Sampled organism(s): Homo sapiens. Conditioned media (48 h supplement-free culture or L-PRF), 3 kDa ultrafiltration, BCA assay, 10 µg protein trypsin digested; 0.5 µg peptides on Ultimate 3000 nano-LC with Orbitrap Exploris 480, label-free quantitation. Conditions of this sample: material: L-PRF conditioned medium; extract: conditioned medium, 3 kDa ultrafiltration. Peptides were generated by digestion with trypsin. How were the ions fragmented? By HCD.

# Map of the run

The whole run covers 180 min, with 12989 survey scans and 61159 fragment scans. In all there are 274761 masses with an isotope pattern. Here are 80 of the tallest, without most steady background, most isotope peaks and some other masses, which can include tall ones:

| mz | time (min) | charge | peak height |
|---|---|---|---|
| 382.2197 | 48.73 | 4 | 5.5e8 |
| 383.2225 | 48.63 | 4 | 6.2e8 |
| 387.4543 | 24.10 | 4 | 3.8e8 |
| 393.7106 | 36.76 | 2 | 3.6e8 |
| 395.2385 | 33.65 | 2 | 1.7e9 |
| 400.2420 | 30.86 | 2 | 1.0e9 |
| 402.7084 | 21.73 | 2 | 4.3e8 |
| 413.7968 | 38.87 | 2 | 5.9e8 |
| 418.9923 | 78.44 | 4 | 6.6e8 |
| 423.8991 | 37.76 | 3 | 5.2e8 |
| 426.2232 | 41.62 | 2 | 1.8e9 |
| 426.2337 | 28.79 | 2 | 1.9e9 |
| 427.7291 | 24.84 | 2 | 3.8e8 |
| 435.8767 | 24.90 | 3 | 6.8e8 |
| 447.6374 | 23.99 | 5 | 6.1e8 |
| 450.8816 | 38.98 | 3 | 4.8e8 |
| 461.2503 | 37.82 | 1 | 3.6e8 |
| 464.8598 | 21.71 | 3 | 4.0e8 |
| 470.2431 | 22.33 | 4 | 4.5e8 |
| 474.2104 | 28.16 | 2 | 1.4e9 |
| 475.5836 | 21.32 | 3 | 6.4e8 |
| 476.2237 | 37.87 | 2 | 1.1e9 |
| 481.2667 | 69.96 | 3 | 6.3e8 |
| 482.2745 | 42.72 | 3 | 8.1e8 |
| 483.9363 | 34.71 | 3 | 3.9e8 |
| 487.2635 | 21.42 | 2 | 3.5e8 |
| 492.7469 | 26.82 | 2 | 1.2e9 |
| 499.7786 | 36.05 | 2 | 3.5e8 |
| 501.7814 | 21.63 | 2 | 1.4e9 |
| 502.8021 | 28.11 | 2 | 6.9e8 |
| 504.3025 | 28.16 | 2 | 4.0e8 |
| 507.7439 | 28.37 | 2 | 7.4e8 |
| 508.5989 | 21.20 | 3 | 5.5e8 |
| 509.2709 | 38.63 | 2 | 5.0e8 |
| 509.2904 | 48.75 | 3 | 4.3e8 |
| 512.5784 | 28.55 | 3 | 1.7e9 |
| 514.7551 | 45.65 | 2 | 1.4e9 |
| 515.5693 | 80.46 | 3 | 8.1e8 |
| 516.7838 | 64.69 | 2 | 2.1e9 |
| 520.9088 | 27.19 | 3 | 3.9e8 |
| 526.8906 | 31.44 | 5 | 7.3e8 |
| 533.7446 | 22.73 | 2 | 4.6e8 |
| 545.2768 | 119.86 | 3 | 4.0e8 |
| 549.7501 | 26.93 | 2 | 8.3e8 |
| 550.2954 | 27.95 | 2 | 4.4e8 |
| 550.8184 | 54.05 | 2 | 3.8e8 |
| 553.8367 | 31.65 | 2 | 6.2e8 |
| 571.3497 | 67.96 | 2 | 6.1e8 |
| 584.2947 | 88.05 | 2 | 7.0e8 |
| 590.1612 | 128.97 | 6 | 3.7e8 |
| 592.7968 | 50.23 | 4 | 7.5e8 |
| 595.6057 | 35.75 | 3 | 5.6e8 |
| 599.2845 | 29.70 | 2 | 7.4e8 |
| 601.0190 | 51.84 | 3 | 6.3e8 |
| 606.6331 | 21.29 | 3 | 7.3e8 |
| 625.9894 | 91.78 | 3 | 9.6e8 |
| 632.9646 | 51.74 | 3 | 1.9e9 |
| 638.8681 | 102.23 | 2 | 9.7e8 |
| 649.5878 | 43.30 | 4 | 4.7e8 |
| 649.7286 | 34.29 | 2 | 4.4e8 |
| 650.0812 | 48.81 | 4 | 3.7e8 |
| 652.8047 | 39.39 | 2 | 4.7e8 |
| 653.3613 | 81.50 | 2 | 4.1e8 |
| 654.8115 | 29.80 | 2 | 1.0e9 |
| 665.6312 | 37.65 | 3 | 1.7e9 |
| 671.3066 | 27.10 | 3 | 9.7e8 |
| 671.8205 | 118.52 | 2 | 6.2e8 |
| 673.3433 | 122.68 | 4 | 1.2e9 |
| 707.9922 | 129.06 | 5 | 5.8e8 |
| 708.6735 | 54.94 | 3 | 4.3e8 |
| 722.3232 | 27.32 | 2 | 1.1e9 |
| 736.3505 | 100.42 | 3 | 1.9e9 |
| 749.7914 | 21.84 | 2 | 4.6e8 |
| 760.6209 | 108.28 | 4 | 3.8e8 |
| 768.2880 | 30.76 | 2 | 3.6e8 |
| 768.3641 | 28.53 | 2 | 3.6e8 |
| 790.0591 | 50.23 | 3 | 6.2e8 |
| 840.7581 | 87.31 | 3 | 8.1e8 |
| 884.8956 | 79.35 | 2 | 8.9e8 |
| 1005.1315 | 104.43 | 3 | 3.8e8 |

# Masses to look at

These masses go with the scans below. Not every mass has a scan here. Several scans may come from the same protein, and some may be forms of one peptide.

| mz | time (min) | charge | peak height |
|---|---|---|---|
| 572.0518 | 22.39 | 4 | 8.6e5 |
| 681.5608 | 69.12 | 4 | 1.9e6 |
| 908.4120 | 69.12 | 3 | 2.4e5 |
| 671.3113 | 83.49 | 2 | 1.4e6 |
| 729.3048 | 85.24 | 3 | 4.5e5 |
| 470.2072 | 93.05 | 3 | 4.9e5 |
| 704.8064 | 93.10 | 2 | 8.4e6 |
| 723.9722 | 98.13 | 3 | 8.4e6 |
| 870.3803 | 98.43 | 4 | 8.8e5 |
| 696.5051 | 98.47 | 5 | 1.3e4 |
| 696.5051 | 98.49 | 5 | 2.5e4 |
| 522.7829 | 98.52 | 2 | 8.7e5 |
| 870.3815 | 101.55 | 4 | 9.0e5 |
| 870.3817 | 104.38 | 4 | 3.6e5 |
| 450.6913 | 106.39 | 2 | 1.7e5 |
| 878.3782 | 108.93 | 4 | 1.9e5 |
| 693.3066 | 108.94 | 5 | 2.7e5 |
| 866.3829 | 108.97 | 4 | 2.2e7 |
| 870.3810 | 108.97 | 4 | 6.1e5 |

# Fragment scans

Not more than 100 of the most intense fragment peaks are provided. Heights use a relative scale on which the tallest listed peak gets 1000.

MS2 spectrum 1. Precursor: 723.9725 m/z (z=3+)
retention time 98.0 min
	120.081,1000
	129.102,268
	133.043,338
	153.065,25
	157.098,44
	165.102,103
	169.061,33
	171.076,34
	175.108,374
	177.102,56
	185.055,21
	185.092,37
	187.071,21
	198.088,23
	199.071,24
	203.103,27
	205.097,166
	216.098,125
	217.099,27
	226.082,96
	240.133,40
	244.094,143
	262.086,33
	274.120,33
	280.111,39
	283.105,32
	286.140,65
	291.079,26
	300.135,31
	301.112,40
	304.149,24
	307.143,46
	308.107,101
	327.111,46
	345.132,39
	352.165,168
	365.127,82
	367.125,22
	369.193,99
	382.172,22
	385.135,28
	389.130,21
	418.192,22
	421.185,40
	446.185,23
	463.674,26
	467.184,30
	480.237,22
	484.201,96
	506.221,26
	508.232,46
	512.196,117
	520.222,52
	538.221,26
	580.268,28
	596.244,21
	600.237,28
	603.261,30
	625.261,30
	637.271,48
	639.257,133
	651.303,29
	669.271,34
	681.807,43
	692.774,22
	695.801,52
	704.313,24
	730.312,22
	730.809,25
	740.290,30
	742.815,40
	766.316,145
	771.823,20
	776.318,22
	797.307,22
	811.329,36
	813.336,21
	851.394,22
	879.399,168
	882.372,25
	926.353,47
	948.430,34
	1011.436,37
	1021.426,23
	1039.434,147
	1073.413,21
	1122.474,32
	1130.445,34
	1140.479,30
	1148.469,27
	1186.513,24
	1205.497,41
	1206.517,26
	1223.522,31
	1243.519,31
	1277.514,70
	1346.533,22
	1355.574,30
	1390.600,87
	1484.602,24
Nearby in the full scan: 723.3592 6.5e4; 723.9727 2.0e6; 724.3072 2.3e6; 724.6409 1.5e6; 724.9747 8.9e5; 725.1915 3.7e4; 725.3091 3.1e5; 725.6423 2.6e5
Rank 1: FGFC(cam)PMAAHEEIC(cam)TTNEGV [99%]
Matched peaks:
| m/z | ion |
|---|---|
| 120.081 | immonium F |
| 133.043 | immonium C(cam) |
| 157.098 | y2-H2O |
| 175.108 | y2 |
| 177.102 | a2 |
| 205.097 | b2 |
| 274.120 | int(MAA) |
| 286.140 | y3-H2O |
| 304.149 | y3 |
| 352.165 | b3 |
| 365.127 | int(GFC(cam)) |
| 389.130 | int(C(cam)PM) |
| 418.192 | y4 |
| 484.201 | a4 |
| 508.232 | int(PMAAH) |
| 512.196 | b4 |
| 603.261 | y6-NH3 |
| 639.257 | b11++ |
| 695.801 | b12++ |
| 740.290 | b6 |
| 811.329 | b7 |
| 882.372 | b8 |
| 1130.445 | b10-H2O |
| 1148.469 | b10 |
| 1277.514 | b11 |
| 1390.600 | b12 |

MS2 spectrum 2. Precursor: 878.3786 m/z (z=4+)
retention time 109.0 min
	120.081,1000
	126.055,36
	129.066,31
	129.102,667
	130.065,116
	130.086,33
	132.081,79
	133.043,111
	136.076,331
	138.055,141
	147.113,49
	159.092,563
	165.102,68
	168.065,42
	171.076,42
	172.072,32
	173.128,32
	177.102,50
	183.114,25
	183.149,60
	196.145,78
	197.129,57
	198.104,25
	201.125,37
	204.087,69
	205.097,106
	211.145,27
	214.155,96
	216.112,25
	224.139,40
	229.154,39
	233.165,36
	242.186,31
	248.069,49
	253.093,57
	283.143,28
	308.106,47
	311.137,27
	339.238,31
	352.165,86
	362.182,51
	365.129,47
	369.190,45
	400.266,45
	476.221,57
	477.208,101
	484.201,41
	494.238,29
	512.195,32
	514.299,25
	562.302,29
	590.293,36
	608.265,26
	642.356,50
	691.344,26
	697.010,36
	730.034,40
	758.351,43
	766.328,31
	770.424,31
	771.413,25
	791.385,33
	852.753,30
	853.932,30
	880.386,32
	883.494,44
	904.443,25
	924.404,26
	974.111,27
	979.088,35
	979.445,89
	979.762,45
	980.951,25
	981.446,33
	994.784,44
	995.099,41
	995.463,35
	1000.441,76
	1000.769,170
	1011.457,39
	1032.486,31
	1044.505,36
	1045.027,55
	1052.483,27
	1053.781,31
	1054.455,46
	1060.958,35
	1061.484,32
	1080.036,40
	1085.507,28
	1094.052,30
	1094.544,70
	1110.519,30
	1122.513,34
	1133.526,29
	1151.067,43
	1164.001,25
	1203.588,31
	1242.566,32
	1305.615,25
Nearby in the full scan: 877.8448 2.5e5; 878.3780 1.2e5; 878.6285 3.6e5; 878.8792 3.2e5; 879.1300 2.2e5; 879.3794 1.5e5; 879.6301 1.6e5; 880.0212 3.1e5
Rank 1: FGFC(cam)PMAAHEEIC(cam)TTNEGVM(ox)YRIGDQW(diox)DK [35%]
Matched peaks:
| m/z | ion |
|---|---|
| 120.081 | immonium F |
| 129.102 | y1-H2O |
| 130.086 | y1-NH3 |
| 133.043 | immonium C(cam) |
| 136.076 | immonium Y |
| 147.113 | y1 |
| 159.092 | immonium W |
| 177.102 | a2 |
| 205.097 | b2 |
| 352.165 | b3 |
| 365.129 | int(GFC(cam)) |
| 484.201 | a4 |
| 512.195 | b4 |
| 608.265 | y4 |
| 758.351 | y12++ |
| 924.404 | y23+++ |
| 980.951 | y16++ |
| 981.446 | y16++ isotope |
| 1000.441 | y25+++ |
| 1000.769 | y25+++ isotope |
| 1032.486 | y8-NH3 |
| 1053.781 | y26+++ |
| 1060.958 | y17++ |

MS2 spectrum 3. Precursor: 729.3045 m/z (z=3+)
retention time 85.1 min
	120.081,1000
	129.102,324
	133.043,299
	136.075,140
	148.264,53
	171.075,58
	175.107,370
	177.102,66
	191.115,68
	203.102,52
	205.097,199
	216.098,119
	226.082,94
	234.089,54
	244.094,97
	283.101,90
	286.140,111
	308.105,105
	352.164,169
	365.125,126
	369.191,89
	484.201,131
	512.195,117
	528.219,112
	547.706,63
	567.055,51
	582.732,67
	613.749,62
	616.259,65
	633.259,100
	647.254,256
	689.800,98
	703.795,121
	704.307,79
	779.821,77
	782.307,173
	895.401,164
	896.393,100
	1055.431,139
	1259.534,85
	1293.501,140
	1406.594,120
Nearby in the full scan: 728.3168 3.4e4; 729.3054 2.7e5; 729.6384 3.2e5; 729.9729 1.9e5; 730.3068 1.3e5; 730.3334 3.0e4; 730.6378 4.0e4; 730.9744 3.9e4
Compared with scan 1, this peptide measures about 16.00 Da heavier. Shared peaks include that scan's b2, b3, b4 and y2. Moved by the same mass, divided by the ion's charge: that scan's b11 to 1293.501, b11++ to 647.254, b12 to 1406.594, b12++ to 703.795.
Rank 1: FGFC(cam)PM(ox)AAHEEIC(cam)TTNEGV [80%]; or FGFC(cam)PMAAH(ox)EEIC(cam)TTNEGV [5%]; or FGFC(cam)P(ox)MAAHEEIC(cam)TTNEGV [5%]
Same sequence; the site is what is uncertain.
Matched peaks for the first candidate:
| m/z | ion |
|---|---|
| 120.081 | immonium F |
| 133.043 | immonium C(cam) |
| 175.107 | y2 |
| 177.102 | a2 |
| 203.102 | int(TT) |
| 205.097 | b2 |
| 216.098 | int(TN) |
| 226.082 | int(NE-H2O) |
| 244.094 | int(NE) |
| 286.140 | y3-H2O |
| 308.105 | int(FC(cam)) |
| 352.164 | b3 |
| 365.125 | int(GFC(cam)) |
| 484.201 | a4 |
| 512.195 | b4 |
| 582.732 | b10++ |
| 647.254 | b11++ |
| 703.795 | b12++ |
| 1293.501 | b11 |
| 1406.594 | b12 |

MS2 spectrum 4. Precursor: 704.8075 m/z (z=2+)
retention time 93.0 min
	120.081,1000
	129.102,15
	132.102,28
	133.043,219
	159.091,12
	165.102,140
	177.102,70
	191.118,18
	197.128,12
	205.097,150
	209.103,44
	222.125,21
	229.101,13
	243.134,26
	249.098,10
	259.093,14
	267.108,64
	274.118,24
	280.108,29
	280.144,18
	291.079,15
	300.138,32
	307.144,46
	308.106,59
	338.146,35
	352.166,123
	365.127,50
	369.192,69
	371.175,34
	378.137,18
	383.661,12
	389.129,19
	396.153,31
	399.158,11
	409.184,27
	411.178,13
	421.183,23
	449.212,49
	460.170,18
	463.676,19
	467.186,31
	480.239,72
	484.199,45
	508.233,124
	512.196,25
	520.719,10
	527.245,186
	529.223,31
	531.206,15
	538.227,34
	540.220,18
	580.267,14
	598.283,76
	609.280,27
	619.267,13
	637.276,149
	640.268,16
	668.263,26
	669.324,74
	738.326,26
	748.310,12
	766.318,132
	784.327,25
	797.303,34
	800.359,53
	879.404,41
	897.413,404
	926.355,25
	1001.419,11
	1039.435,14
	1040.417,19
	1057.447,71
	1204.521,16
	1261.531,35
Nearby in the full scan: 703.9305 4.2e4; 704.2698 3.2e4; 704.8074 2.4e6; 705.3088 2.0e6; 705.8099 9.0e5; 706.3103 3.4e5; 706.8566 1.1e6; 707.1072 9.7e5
Against scan 1, the neutral mass is about 761.30 Da lighter. Recurring here: that scan's b2, b3 and b4.
Rank 1: FGFC(cam)PMAAHEEI [99%]
Matched peaks:
| m/z | ion |
|---|---|
| 120.081 | immonium F |
| 132.102 | y1 |
| 133.043 | immonium C(cam) |
| 177.102 | a2 |
| 205.097 | b2 |
| 209.103 | int(AH) |
| 229.101 | int(PM) |
| 243.134 | y2-H2O |
| 249.098 | int(HE-H2O) |
| 259.093 | int(EE) |
| 267.108 | int(HE) |
| 300.138 | int(PMA) |
| 308.106 | int(FC(cam)) |
| 338.146 | int(AHE) |
| 352.166 | b3 |
| 365.127 | int(GFC(cam)) |
| 371.175 | int(PMAA) |
| 389.129 | int(C(cam)PM) |
| 396.153 | int(HEE) |
| 409.184 | int(AAHE) |
| 411.178 | int(MAAH) |
| 449.212 | y8++ |
| 460.170 | int(C(cam)PMA) |
| 467.186 | int(AHEE) |
| 484.199 | a4 |
| 508.233 | int(PMAAH) |
| 512.196 | b4 |
| 527.245 | y4 |
| 529.223 | y9++ |
| 580.267 | y5-H2O |
| 598.283 | y5 |
| 637.276 | int(PMAAHE) |
| 669.324 | y6 |
| 800.359 | y7 |
| 879.404 | y8-H2O |
| 897.413 | y8 |
| 1001.419 | b9-H2O |
| 1039.435 | y9-H2O |
| 1057.447 | y9 |
| 1204.521 | y10 |
| 1261.531 | y11 |

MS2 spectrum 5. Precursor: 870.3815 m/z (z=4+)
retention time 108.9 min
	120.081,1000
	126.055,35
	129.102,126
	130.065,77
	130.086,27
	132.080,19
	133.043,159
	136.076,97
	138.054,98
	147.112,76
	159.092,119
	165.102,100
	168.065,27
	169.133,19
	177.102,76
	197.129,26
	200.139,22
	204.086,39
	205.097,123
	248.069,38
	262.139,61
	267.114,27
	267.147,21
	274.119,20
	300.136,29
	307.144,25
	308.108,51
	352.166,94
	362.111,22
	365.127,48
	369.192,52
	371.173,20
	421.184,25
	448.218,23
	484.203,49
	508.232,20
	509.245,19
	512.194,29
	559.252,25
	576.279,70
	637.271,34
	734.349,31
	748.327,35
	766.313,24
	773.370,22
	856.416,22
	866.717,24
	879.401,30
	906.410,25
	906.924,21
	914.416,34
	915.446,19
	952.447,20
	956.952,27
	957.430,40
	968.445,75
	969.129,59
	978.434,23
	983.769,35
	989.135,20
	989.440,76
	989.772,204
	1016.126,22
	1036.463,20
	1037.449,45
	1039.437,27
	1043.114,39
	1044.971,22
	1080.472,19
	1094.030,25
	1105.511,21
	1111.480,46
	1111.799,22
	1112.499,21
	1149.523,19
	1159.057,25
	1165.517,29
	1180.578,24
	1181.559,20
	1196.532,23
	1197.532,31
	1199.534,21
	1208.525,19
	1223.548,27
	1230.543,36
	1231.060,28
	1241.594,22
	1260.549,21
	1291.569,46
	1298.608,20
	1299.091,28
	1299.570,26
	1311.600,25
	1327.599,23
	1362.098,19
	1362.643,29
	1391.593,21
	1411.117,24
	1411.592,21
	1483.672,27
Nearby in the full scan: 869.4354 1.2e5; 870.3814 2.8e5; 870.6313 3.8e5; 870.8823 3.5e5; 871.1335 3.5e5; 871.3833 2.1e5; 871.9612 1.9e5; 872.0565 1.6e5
Against scan 1, the neutral mass is about 1308.60 Da heavier. Shared peaks include scan 1's b2, b3 and b4.
Rank 1: FGFC(cam)PMAAHEEIC(cam)TTNEGVM(ox)YRIGDQWDK [80%]; or FGFC(cam)PM(ox)AAHEEIC(cam)TTNEGVMYRIGDQWDK [20%]
Same sequence; the site is what is uncertain.
Matched peaks for the first candidate:
| m/z | ion |
|---|---|
| 120.081 | immonium F |
| 129.102 | y1-H2O |
| 130.086 | y1-NH3 |
| 133.043 | immonium C(cam) |
| 136.076 | immonium Y |
| 147.112 | y1 |
| 159.092 | immonium W |
| 177.102 | a2 |
| 205.097 | b2 |
| 262.139 | y2 |
| 274.119 | int(IC(cam)) |
| 300.136 | int(PMA) |
| 308.108 | int(FC(cam)) |
| 352.166 | b3 |
| 365.127 | int(GFC(cam)) |
| 371.173 | int(PMAA) |
| 448.218 | y3 |
| 484.203 | a4 |
| 508.232 | int(PMAAH) |
| 512.194 | b4 |
| 559.252 | y4-NH3 |
| 576.279 | y4 |
| 637.271 | int(PMAAHE) |
| 748.327 | y6 |
| 914.416 | y15++ |
| 957.430 | y24+++ |
| 989.772 | y25+++ |
| 1036.463 | y17-NH3++ |
| 1043.114 | y26+++ |
| 1044.971 | y17++ |
| 1111.480 | b28+++ |
| 1180.578 | y9 |
| 1230.543 | y20++ |
| 1299.091 | y21++ |
| 1327.599 | y10 |
| 1483.672 | y12 |

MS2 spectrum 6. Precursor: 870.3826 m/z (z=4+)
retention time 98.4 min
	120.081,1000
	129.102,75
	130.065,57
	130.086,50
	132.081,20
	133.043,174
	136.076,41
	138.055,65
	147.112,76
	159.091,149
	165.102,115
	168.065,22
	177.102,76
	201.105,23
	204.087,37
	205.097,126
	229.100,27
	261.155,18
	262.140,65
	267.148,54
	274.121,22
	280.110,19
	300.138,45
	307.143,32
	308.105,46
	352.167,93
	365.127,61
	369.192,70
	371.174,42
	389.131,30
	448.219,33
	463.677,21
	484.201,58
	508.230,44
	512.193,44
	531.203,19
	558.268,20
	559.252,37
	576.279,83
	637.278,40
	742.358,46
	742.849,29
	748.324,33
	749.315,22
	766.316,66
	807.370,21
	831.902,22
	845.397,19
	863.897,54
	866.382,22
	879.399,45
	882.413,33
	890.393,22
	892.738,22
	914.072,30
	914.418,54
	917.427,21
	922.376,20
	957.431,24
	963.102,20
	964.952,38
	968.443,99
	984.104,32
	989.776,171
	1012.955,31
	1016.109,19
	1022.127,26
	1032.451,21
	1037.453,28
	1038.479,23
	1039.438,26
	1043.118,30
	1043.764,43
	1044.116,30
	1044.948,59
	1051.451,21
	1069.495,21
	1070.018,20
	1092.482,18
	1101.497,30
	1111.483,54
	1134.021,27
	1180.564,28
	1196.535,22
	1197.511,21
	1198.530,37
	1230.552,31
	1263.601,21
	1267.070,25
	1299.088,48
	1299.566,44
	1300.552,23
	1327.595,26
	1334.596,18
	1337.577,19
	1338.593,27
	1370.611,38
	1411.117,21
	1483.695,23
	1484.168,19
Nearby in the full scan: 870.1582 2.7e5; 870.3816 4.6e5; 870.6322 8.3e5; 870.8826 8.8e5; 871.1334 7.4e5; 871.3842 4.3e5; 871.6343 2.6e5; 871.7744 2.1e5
Compared with scan 1, the neutral mass is about 1308.61 Da heavier. Recurring here: scan 1's b2, b3 and b4. Shifted by that mass: scan 1's y2 to 1483.695 (y12 here).
Rank 1: FGFC(cam)PMAAHEEIC(cam)TTNEGVM(ox)YRIGDQWDK [99%]
Matched peaks:
| m/z | ion |
|---|---|
| 120.081 | immonium F |
| 129.102 | y1-H2O |
| 130.086 | y1-NH3 |
| 133.043 | immonium C(cam) |
| 136.076 | immonium Y |
| 147.112 | y1 |
| 159.091 | immonium W |
| 177.102 | a2 |
| 201.105 | int(PM-CO) |
| 205.097 | b2 |
| 229.100 | int(PM) |
| 262.140 | y2 |
| 274.121 | int(IC(cam)) |
| 280.110 | int(FC(cam)-CO) |
| 300.138 | int(PMA) |
| 308.105 | int(FC(cam)) |
| 352.167 | b3 |
| 365.127 | int(GFC(cam)) |
| 371.174 | int(PMAA) |
| 389.131 | int(C(cam)PM) |
| 448.219 | y3 |
| 484.201 | a4 |
| 508.230 | int(PMAAH) |
| 512.193 | b4 |
| 558.268 | y4-H2O |
| 559.252 | y4-NH3 |
| 576.279 | y4 |
| 637.278 | int(PMAAHE) |
| 742.358 | y12++ |
| 748.324 | y6 |
| 831.902 | y14-CH4SO++ |
| 863.897 | y14++ |
| 866.382 | y21+++ |
| 914.418 | y15++ |
| 957.431 | y24+++ |
| 964.952 | y16++ |
| 989.776 | y25+++ |
| 1012.955 | y17-CH4SO++ |
| 1043.118 | y26+++ |
| 1044.948 | y17++ |
| 1092.482 | y18-H2O++ |
| 1101.497 | y18++ |
| 1111.483 | b28+++ |
| 1180.564 | y9 |
| 1230.552 | y20++ |
| 1267.070 | y21-CH4SO++ |
| 1299.088 | y21++ |
| 1300.552 | b22-H2O++ |
| 1327.595 | y10 |
| 1334.596 | y22++ |
| 1483.695 | y12 |
| 1484.168 | y25++ |

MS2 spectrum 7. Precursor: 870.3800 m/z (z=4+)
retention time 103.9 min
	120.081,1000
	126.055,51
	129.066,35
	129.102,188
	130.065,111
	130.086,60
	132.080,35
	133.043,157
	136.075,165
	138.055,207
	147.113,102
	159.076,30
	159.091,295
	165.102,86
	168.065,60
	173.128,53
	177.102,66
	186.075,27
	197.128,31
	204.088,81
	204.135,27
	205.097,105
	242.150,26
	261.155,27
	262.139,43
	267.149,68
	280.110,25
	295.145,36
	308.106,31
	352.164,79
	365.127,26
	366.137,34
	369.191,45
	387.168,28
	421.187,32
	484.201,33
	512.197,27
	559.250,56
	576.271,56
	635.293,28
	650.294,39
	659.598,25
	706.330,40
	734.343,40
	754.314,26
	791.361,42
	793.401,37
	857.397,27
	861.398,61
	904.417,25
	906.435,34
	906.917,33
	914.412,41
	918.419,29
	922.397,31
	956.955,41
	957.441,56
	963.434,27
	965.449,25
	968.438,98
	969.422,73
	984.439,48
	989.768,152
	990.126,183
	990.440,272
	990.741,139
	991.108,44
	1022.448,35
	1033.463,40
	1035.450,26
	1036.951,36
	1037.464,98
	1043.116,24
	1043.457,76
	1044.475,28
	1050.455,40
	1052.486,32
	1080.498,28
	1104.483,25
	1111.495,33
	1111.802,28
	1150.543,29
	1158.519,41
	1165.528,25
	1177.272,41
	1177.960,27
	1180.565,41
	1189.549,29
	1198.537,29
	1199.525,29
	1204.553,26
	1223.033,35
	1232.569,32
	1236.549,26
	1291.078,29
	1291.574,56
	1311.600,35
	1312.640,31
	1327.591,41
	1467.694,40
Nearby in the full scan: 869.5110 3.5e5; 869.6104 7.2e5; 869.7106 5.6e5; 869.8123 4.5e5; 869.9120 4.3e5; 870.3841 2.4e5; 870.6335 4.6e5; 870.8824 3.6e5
Same precursor as scan 6, but 6 min later. A modification may sit on another residue here, which would move the fragments between the two sites. Recurring here: scan 6's b4, y1, y2, y4, y9, y24+++, y25+++ and y26+++.
Rank 1: FGFC(cam)PM(ox)AAHEEIC(cam)TTNEGVMYRIGDQWDK [98%]
Matched peaks:
| m/z | ion |
|---|---|
| 120.081 | immonium F |
| 129.102 | y1-H2O |
| 130.086 | y1-NH3 |
| 133.043 | immonium C(cam) |
| 136.075 | immonium Y |
| 147.113 | y1 |
| 159.091 | immonium W |
| 177.102 | a2 |
| 205.097 | b2 |
| 262.139 | y2 |
| 280.110 | int(FC(cam)-CO) |
| 308.106 | int(FC(cam)) |
| 352.164 | b3 |
| 365.127 | int(GFC(cam)) |
| 387.168 | int(PM(ox)AA) |
| 484.201 | a4 |
| 512.197 | b4 |
| 559.250 | y4-NH3 |
| 576.271 | y4 |
| 734.343 | y12++ |
| 861.398 | y7 |
| 906.435 | y15++ |
| 956.955 | y16++ |
| 957.441 | y24+++ |
| 989.768 | y25+++ |
| 1036.951 | y17++ |
| 1043.116 | y26+++ |
| 1043.457 | y26+++ isotope |
| 1180.565 | y9 |
| 1291.078 | y21++ |
| 1291.574 | y21++ isotope |
| 1311.600 | y10 |
| 1467.694 | y12 |

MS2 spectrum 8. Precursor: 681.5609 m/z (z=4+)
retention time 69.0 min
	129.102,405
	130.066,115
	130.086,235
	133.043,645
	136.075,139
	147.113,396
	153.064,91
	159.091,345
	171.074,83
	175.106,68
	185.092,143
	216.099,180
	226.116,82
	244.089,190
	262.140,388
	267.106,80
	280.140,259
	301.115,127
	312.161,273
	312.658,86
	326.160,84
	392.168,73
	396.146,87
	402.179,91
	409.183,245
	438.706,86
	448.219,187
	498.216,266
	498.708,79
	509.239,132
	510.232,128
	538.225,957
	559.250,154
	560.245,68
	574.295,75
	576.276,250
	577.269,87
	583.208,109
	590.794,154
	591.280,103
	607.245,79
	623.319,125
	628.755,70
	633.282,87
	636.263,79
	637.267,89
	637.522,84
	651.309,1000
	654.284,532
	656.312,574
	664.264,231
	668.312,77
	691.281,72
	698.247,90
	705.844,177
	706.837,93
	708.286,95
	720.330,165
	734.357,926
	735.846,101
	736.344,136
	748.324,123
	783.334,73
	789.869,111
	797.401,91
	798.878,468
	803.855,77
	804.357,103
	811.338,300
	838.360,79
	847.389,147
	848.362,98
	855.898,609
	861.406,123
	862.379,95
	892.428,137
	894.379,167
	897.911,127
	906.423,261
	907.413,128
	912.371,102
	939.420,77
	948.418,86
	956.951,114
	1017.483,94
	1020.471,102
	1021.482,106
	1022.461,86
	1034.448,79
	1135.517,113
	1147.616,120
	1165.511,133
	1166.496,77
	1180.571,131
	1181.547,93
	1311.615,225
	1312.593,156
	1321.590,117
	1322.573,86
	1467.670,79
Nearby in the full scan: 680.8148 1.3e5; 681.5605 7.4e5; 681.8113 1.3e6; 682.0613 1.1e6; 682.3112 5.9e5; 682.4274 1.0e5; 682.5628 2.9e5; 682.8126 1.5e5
Against scan 7, this peptide measures about 755.28 Da lighter. Recurring here: that scan's y2, y4, y7, y9, y10, y12++, y15++ and y16++.
Rank 1: AAHEEIC(cam)TTNEGVMYRIGDQWDK [99%]
Matched peaks:
| m/z | ion |
|---|---|
| 129.102 | y1-H2O |
| 130.086 | y1-NH3 |
| 133.043 | immonium C(cam) |
| 136.075 | immonium Y |
| 147.113 | y1 |
| 159.091 | immonium W |
| 216.099 | y3-NH3++ |
| 262.140 | y2 |
| 267.106 | int(HE) |
| 280.140 | b3 |
| 301.115 | int(NEG) |
| 326.160 | b6++ |
| 409.183 | b4 |
| 448.219 | y3 |
| 498.216 | b9-H2O++ |
| 510.232 | a5 |
| 538.225 | b5 |
| 559.250 | y4-NH3 |
| 576.276 | y4 |
| 590.794 | y9++ |
| 623.319 | a6 |
| 651.309 | b6 |
| 656.312 | y10++ |
| 705.844 | y11++ |
| 734.357 | y12++ |
| 748.324 | y6 |
| 789.869 | y13-H2O++ |
| 798.878 | y13++ |
| 811.338 | b7 |
| 847.389 | y14-NH3++ |
| 855.898 | y14++ |
| 861.406 | y7 |
| 894.379 | b8-H2O |
| 897.911 | y15-NH3++ |
| 906.423 | y15++ |
| 956.951 | y16++ |
| 1180.571 | y9 |
| 1311.615 | y10 |

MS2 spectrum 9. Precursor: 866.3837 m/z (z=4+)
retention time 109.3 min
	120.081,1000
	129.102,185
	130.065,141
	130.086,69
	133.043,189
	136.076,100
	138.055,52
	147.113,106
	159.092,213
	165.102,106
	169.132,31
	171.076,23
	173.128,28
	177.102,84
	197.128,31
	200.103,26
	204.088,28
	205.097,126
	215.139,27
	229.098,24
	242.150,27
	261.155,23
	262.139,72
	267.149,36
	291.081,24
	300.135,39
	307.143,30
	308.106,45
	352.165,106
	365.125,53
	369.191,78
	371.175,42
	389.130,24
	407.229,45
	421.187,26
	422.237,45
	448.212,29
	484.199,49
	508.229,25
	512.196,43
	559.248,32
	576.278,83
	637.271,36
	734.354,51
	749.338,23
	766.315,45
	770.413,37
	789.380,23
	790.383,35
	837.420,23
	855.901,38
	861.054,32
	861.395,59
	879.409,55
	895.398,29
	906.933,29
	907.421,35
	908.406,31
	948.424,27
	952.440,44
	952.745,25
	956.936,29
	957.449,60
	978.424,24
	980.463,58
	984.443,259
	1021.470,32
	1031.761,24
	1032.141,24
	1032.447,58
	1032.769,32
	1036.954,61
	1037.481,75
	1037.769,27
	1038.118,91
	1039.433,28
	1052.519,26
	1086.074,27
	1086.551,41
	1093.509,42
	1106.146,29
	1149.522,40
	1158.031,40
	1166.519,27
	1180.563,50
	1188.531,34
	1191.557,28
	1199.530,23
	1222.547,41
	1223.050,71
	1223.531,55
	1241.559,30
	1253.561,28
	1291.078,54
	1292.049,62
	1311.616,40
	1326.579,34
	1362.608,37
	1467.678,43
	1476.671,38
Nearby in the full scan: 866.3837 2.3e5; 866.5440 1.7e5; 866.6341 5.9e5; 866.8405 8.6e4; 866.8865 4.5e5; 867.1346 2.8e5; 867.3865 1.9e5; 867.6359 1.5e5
Against scan 7, the neutral mass is about 15.99 Da lighter. Recurring here: scan 7's y7, y9, y10, y12, y12++, y16++, y17++ and y21++. Shifted by that mass, divided by the ion's charge: scan 7's y25+++ to 984.443, y26+++ to 1037.769.
Rank 1: FGFC(cam)PMAAHEEIC(cam)TTNEGVMYRIGDQWDK [99%]
Matched peaks:
| m/z | ion |
|---|---|
| 120.081 | immonium F |
| 129.102 | y1-H2O |
| 130.086 | y1-NH3 |
| 133.043 | immonium C(cam) |
| 136.076 | immonium Y |
| 147.113 | y1 |
| 159.092 | immonium W |
| 177.102 | a2 |
| 205.097 | b2 |
| 229.098 | int(PM) |
| 262.139 | y2 |
| 300.135 | int(PMA) |
| 308.106 | int(FC(cam)) |
| 352.165 | b3 |
| 365.125 | int(GFC(cam)) |
| 371.175 | int(PMAA) |
| 389.130 | int(C(cam)PM) |
| 448.212 | y3 |
| 484.199 | a4 |
| 512.196 | b4 |
| 559.248 | y4-NH3 |
| 576.278 | y4 |
| 734.354 | y12++ |
| 855.901 | y14++ |
| 861.054 | y21+++ |
| 861.395 | y7 |
| 908.406 | y23+++ |
| 948.424 | y16-NH3++ |
| 956.936 | y16++ |
| 984.443 | y25+++ |
| 1036.954 | y17++ |
| 1037.769 | y26+++ |
| 1093.509 | y18++ |
| 1106.146 | b28+++ |
| 1149.522 | y19-NH3++ |
| 1158.031 | y19++ |
| 1180.563 | y9 |
| 1222.547 | y20++ |
| 1223.050 | y20++ isotope |
| 1291.078 | y21++ |
| 1311.616 | y10 |
| 1326.579 | y22++ |
| 1467.678 | y12 |

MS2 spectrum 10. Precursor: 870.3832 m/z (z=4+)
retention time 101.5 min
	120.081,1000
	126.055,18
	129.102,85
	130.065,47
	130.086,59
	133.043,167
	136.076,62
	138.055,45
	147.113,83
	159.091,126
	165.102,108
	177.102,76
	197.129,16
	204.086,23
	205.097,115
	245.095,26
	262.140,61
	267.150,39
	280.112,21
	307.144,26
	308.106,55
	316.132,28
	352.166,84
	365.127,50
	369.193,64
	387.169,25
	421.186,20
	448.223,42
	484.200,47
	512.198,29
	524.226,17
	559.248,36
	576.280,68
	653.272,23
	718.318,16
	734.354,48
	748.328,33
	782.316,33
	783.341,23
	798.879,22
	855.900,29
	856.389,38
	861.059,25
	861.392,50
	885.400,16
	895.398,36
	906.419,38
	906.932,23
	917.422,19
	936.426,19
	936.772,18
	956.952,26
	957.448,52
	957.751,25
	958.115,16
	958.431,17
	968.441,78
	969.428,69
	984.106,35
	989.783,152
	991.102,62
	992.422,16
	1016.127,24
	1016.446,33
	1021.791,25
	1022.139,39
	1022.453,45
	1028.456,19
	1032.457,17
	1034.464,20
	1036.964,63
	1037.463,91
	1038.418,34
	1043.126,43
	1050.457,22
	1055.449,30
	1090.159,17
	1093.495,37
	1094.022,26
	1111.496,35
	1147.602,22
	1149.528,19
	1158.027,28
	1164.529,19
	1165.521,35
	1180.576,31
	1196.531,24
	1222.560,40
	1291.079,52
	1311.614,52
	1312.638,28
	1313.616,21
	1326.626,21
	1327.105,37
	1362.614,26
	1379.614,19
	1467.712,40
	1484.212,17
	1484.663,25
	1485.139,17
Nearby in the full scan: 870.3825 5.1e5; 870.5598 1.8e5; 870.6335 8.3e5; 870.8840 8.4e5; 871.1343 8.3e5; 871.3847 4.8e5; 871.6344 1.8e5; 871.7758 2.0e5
The same precursor as scan 6, but 3 min later. A modification may sit on another residue here, which would move the fragments between the two sites. Shared peaks include that scan's y1, y2, y3, y4, y6, y9, y25+++ and y26+++.
Rank 1: FGFC(cam)PM(ox)AAHEEIC(cam)TTNEGVMYRIGDQWDK [99%]
Matched peaks:
| m/z | ion |
|---|---|
| 120.081 | immonium F |
| 129.102 | y1-H2O |
| 130.086 | y1-NH3 |
| 133.043 | immonium C(cam) |
| 136.076 | immonium Y |
| 147.113 | y1 |
| 159.091 | immonium W |
| 177.102 | a2 |
| 205.097 | b2 |
| 245.095 | int(PM(ox)) |
| 262.140 | y2 |
| 280.112 | int(FC(cam)-CO) |
| 308.106 | int(FC(cam)) |
| 316.132 | int(PM(ox)A) |
| 352.166 | b3 |
| 365.127 | int(GFC(cam)) |
| 387.169 | int(PM(ox)AA) |
| 448.223 | y3 |
| 484.200 | a4 |
| 512.198 | b4 |
| 524.226 | int(PM(ox)AAH) |
| 559.248 | y4-NH3 |
| 576.280 | y4 |
| 653.272 | int(PM(ox)AAHE) |
| 734.354 | y12++ |
| 748.328 | y6 |
| 798.879 | y13++ |
| 855.900 | y14++ |
| 861.059 | y21+++ |
| 861.392 | y21+++ isotope |
| 906.419 | y15++ |
| 956.952 | y16++ |
| 957.448 | y16++ isotope |
| 989.783 | y25+++ |
| 1028.456 | y17-NH3++ |
| 1036.964 | y17++ |
| 1037.463 | y17++ isotope |
| 1043.126 | y26+++ |
| 1093.495 | y18++ |
| 1149.528 | y19-NH3++ |
| 1158.027 | y19++ |
| 1180.576 | y9 |
| 1222.560 | y20++ |
| 1291.079 | y21++ |
| 1311.614 | y10 |
| 1467.712 | y12 |

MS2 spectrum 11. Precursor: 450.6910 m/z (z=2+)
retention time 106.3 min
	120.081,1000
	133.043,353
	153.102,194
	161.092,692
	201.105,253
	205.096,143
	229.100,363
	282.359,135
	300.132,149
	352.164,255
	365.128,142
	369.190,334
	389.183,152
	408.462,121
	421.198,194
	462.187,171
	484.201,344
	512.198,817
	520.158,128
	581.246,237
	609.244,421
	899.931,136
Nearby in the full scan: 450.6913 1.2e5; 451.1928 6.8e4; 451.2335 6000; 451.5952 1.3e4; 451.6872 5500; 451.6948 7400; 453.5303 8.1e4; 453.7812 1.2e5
Against scan 4, the neutral mass is about 508.23 Da lighter. The peaks in common include that scan's b2, b3 and b4. Shifted by that mass: scan 4's y6 to 161.092 (y2 here), y8 to 389.183 (y4 here).
Rank 1: FGFC(cam)PMAA [95%]
Matched peaks:
| m/z | ion |
|---|---|
| 120.081 | immonium F |
| 133.043 | immonium C(cam) |
| 161.092 | y2 |
| 201.105 | int(PM-CO) |
| 205.096 | b2 |
| 229.100 | int(PM) |
| 352.164 | b3 |
| 365.128 | int(GFC(cam)) |
| 389.183 | y4 |
| 484.201 | a4 |
| 512.198 | b4 |
| 609.244 | b5 |

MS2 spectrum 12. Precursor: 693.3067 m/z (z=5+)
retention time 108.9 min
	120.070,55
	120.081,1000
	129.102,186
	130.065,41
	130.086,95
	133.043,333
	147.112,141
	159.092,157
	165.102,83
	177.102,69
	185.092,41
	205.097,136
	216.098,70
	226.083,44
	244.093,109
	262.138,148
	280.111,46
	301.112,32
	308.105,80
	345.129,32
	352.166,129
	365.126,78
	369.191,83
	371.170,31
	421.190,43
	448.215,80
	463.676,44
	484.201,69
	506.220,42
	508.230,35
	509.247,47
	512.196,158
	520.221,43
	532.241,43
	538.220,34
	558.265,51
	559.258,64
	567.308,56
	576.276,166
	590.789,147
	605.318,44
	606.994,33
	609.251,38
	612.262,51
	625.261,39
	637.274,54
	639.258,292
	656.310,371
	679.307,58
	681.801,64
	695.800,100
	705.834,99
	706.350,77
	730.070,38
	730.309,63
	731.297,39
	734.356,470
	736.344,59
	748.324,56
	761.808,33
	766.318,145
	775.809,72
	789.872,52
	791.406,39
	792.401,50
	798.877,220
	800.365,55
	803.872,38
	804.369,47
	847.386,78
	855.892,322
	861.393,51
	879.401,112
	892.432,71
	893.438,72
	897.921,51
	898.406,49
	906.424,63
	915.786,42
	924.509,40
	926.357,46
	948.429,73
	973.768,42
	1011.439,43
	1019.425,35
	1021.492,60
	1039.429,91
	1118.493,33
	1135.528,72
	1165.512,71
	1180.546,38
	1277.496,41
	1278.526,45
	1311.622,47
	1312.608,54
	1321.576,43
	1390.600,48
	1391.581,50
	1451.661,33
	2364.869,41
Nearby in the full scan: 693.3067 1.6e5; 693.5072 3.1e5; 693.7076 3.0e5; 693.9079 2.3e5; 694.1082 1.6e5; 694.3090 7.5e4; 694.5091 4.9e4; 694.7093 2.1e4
Same neutral mass as scan 9, at another charge and at about the same time. Recurring here: scan 9's b4, y1, y2, y3, y4, y10, y12++ and y14++.
Rank 1: FGFC(cam)PMAAHEEIC(cam)TTNEGVMYRIGDQWDK [99%]
Matched peaks:
| m/z | ion |
|---|---|
| 120.081 | immonium F |
| 129.102 | y1-H2O |
| 130.086 | y1-NH3 |
| 133.043 | immonium C(cam) |
| 147.112 | y1 |
| 159.092 | immonium W |
| 177.102 | a2 |
| 205.097 | b2 |
| 216.098 | y3-NH3++ |
| 226.083 | int(NE-H2O) |
| 244.093 | int(NE) |
| 262.138 | y2 |
| 280.111 | int(FC(cam)-CO) |
| 301.112 | int(NEG) |
| 308.105 | int(FC(cam)) |
| 352.166 | b3 |
| 365.126 | int(GFC(cam)) |
| 448.215 | y3 |
| 484.201 | a4 |
| 508.230 | int(PMAAH) |
| 512.196 | b4 |
| 558.265 | y4-H2O |
| 559.258 | y4-NH3 |
| 576.276 | y4 |
| 590.789 | y9++ |
| 609.251 | b5 |
| 637.274 | int(PMAAHE) |
| 639.258 | b11++ |
| 656.310 | y10++ |
| 695.800 | b12++ |
| 705.834 | y11++ |
| 730.309 | y6-H2O |
| 731.297 | y6-NH3 |
| 734.356 | y12++ |
| 748.324 | y6 |
| 775.809 | b13++ |
| 789.872 | y13-H2O++ |
| 798.877 | y13++ |
| 847.386 | y14-NH3++ |
| 855.892 | y14++ |
| 897.921 | y15-NH3++ |
| 906.424 | y15++ |
| 948.429 | y16-NH3++ |
| 1019.425 | b9 |
| 1277.496 | b11 |
| 1311.622 | y10 |
| 1390.600 | b12 |

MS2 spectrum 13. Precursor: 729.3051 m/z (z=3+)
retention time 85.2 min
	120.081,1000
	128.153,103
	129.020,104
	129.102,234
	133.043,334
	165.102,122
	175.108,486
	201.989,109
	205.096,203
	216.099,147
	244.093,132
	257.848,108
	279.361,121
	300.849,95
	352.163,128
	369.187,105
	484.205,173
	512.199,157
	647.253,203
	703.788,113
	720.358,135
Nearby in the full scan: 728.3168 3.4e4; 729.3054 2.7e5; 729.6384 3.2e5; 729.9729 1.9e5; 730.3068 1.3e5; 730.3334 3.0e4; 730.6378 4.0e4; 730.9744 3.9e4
Against scan 1, the neutral mass is about 16.00 Da heavier. The peaks in common include scan 1's b2, b3, b4 and y2. Moved by the same mass, divided by the ion's charge: scan 1's b11++ to 647.253, b12++ to 703.788.
Rank 1: FGFC(cam)PM(ox)AAHEEIC(cam)TTNEGV [75%]; or FGFC(cam)PMAAH(ox)EEIC(cam)TTNEGV [5%]; or FGFC(cam)P(ox)MAAHEEIC(cam)TTNEGV [5%]
Same sequence; the site is what is uncertain.
Matched peaks for the first candidate:
| m/z | ion |
|---|---|
| 120.081 | immonium F |
| 133.043 | immonium C(cam) |
| 175.108 | y2 |
| 205.096 | b2 |
| 244.093 | int(NE) |
| 352.163 | b3 |
| 512.199 | b4 |
| 647.253 | b11++ |
| 703.788 | b12++ |

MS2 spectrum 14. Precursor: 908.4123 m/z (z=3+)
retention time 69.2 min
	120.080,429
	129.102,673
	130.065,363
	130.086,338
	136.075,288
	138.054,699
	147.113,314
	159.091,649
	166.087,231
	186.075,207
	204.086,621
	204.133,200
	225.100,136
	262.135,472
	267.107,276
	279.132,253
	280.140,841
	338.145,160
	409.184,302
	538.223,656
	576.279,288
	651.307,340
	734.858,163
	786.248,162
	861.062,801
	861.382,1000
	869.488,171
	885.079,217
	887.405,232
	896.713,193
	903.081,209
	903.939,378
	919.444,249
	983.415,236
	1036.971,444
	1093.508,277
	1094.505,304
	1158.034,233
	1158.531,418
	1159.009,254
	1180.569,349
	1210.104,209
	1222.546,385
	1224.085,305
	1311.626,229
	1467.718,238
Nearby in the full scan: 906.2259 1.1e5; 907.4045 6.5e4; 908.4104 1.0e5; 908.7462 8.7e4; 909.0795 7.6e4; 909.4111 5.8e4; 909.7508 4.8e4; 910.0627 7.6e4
The same neutral mass as scan 8, at another charge and at about the same time. The peaks in common include that scan's b4, b5, b6, y1, y2, y4, y9 and y10.
Rank 1: AAHEEIC(cam)TTNEGVMYRIGDQWDK [90%]
Matched peaks:
| m/z | ion |
|---|---|
| 129.102 | y1-H2O |
| 130.086 | y1-NH3 |
| 136.075 | immonium Y |
| 147.113 | y1 |
| 159.091 | immonium W |
| 262.135 | y2 |
| 267.107 | int(HE) |
| 280.140 | b3 |
| 338.145 | int(AHE) |
| 409.184 | b4 |
| 538.223 | b5 |
| 576.279 | y4 |
| 651.307 | b6 |
| 1036.971 | y17++ |
| 1093.508 | y18++ |
| 1158.034 | y19++ |
| 1158.531 | y19++ isotope |
| 1180.569 | y9 |
| 1222.546 | y20++ |
| 1311.626 | y10 |
| 1467.718 | y12 |

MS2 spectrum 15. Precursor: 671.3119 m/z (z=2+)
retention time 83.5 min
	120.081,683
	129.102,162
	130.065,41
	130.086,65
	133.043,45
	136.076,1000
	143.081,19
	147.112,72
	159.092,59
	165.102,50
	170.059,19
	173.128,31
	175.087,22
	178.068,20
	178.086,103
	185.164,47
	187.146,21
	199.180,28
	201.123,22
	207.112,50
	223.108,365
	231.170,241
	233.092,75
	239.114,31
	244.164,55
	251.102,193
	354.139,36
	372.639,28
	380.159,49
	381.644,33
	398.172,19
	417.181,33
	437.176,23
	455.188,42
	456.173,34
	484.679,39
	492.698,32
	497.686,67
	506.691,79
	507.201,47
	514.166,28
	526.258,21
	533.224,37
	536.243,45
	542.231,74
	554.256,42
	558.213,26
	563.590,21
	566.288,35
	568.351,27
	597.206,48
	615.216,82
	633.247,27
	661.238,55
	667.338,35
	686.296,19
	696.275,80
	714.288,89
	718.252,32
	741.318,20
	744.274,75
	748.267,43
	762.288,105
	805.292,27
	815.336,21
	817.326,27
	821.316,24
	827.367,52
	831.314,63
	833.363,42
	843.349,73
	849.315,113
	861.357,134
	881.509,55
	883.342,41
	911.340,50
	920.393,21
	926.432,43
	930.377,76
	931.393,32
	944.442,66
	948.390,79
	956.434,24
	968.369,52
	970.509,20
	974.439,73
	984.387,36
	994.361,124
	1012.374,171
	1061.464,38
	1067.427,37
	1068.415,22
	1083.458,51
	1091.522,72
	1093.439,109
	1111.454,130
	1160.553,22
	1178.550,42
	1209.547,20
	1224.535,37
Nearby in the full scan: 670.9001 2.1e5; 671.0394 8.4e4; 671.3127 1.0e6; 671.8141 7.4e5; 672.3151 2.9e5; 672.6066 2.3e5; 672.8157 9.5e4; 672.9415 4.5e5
Rank 1: YSFC(cam)TDHTVLV [99%]
Matched peaks:
| m/z | ion |
|---|---|
| 120.081 | immonium F |
| 133.043 | immonium C(cam) |
| 136.076 | immonium Y |
| 173.128 | int(TV-CO) |
| 201.123 | int(TV) |
| 223.108 | a2 |
| 231.170 | y2 |
| 233.092 | b2-H2O |
| 239.114 | int(HT) |
| 251.102 | b2 |
| 354.139 | int(TDH) |
| 380.159 | b3-H2O |
| 398.172 | b3 |
| 455.188 | int(TDHT) |
| 456.173 | b7++ |
| 497.686 | b8-H2O++ |
| 506.691 | b8++ |
| 568.351 | y5 |
| 883.342 | a7 |
| 911.340 | b7 |
| 926.432 | y8-H2O |
| 944.442 | y8 |
| 984.387 | a8 |
| 994.361 | b8-H2O |
| 1012.374 | b8 |
| 1083.458 | a9 |
| 1091.522 | y9 |
| 1093.439 | b9-H2O |
| 1111.454 | b9 |
| 1160.553 | y10-H2O |
| 1178.550 | y10 |
| 1224.535 | b10 |

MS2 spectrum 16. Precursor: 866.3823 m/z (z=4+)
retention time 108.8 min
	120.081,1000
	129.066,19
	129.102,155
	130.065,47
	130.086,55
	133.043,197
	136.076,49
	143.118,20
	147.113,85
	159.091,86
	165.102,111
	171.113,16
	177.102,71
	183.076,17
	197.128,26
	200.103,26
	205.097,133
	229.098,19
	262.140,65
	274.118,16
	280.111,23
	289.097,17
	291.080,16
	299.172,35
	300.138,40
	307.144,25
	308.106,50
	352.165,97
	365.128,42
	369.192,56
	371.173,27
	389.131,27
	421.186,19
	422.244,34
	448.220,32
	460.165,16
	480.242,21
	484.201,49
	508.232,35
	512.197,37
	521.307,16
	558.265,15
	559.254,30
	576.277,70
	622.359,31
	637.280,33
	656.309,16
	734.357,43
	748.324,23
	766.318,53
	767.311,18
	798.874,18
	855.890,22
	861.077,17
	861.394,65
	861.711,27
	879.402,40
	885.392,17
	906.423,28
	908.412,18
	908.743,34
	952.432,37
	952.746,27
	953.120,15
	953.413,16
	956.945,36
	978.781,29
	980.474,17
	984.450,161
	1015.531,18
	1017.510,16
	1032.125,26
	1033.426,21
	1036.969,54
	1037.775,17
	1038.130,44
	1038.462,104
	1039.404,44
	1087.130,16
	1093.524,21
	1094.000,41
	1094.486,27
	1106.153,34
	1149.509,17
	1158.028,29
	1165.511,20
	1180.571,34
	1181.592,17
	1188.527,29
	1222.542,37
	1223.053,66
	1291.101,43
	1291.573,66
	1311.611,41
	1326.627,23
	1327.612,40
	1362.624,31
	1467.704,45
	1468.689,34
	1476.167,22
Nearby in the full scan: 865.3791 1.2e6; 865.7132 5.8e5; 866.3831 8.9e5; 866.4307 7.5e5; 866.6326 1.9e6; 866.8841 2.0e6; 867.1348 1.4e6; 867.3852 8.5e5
The same neutral mass as scan 12, in a different charge state and at about the same time. The peaks in common include scan 12's y4, y6, y10, y10++, y12++, y13++, y14++ and y15++.
Rank 1: FGFC(cam)PMAAHEEIC(cam)TTNEGVMYRIGDQWDK [99%]
Matched peaks:
| m/z | ion |
|---|---|
| 120.081 | immonium F |
| 129.102 | y1-H2O |
| 130.086 | y1-NH3 |
| 133.043 | immonium C(cam) |
| 136.076 | immonium Y |
| 143.118 | int(IG-CO) |
| 147.113 | y1 |
| 159.091 | immonium W |
| 171.113 | int(IG) |
| 177.102 | a2 |
| 205.097 | b2 |
| 229.098 | int(PM) |
| 262.140 | y2 |
| 280.111 | int(FC(cam)-CO) |
| 300.138 | int(PMA) |
| 308.106 | int(FC(cam)) |
| 352.165 | b3 |
| 365.128 | int(GFC(cam)) |
| 371.173 | int(PMAA) |
| 389.131 | int(C(cam)PM) |
| 448.220 | y3 |
| 460.165 | int(C(cam)PMA) |
| 484.201 | a4 |
| 508.232 | int(PMAAH) |
| 512.197 | b4 |
| 558.265 | y4-H2O |
| 559.254 | y4-NH3 |
| 576.277 | y4 |
| 637.280 | int(PMAAHE) |
| 656.309 | y10++ |
| 734.357 | y12++ |
| 748.324 | y6 |
| 798.874 | y13++ |
| 855.890 | y14++ |
| 861.394 | y7 |
| 906.423 | y15++ |
| 908.412 | y23+++ |
| 908.743 | y23+++ isotope |
| 956.945 | y16++ |
| 984.450 | y25+++ |
| 1017.510 | y8 |
| 1036.969 | y17++ |
| 1037.775 | y26+++ |
| 1106.153 | b28+++ |
| 1149.509 | y19-NH3++ |
| 1158.028 | y19++ |
| 1180.571 | y9 |
| 1222.542 | y20++ |
| 1223.053 | y20++ isotope |
| 1311.611 | y10 |
| 1467.704 | y12 |
| 1476.167 | y25++ |

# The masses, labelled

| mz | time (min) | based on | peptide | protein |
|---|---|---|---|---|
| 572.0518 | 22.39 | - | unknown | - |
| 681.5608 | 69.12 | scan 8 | AAHEEIC(cam)TTNEGVMYRIGDQWDK | FN1 |
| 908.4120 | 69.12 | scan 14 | AAHEEIC(cam)TTNEGVMYRIGDQWDK | FN1 |
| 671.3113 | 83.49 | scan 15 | YSFC(cam)TDHTVLV | FN1 |
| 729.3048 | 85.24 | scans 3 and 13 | FGFC(cam)PM(ox)AAHEEIC(cam)TTNEGV (site uncertain) | FN1 |
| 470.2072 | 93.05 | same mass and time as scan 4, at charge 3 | FGFC(cam)PMAAHEEI | FN1 |
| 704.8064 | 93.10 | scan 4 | FGFC(cam)PMAAHEEI | FN1 |
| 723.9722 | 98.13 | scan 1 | FGFC(cam)PMAAHEEIC(cam)TTNEGV | FN1 |
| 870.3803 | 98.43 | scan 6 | FGFC(cam)PMAAHEEIC(cam)TTNEGVM(ox)YRIGDQWDK | FN1 |
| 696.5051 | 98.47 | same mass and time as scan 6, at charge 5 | FGFC(cam)PMAAHEEIC(cam)TTNEGVM(ox)YRIGDQWDK | FN1 |
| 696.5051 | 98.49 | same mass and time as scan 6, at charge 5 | FGFC(cam)PMAAHEEIC(cam)TTNEGVM(ox)YRIGDQWDK | FN1 |
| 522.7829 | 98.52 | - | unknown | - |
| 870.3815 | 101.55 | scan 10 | FGFC(cam)PM(ox)AAHEEIC(cam)TTNEGVMYRIGDQWDK | FN1 |
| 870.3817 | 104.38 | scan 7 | FGFC(cam)PM(ox)AAHEEIC(cam)TTNEGVMYRIGDQWDK | FN1 |
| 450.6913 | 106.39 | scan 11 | FGFC(cam)PMAA | FN1 |
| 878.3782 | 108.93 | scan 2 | FGFC(cam)PMAAHEEIC(cam)TTNEGVM(ox)YRIGDQW(diox)DK (only a guess) | FN1, if the peptide is right |
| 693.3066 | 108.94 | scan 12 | FGFC(cam)PMAAHEEIC(cam)TTNEGVMYRIGDQWDK | FN1 |
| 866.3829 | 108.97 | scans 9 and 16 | FGFC(cam)PMAAHEEIC(cam)TTNEGVMYRIGDQWDK | FN1 |
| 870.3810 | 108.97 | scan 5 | FGFC(cam)PMAAHEEIC(cam)TTNEGVM(ox)YRIGDQWDK (site uncertain) | FN1 |

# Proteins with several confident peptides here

- Scans 1, 3, 4, 5, 6, 7, 8, 9, 10, 11, 12, 13, 14, 15 and 16: 6 peptides of Fibronectin (FN1, P02751). These scans cover residues 398-408 and 458-486 of its 2477 residues. Scan 2 may belong here too.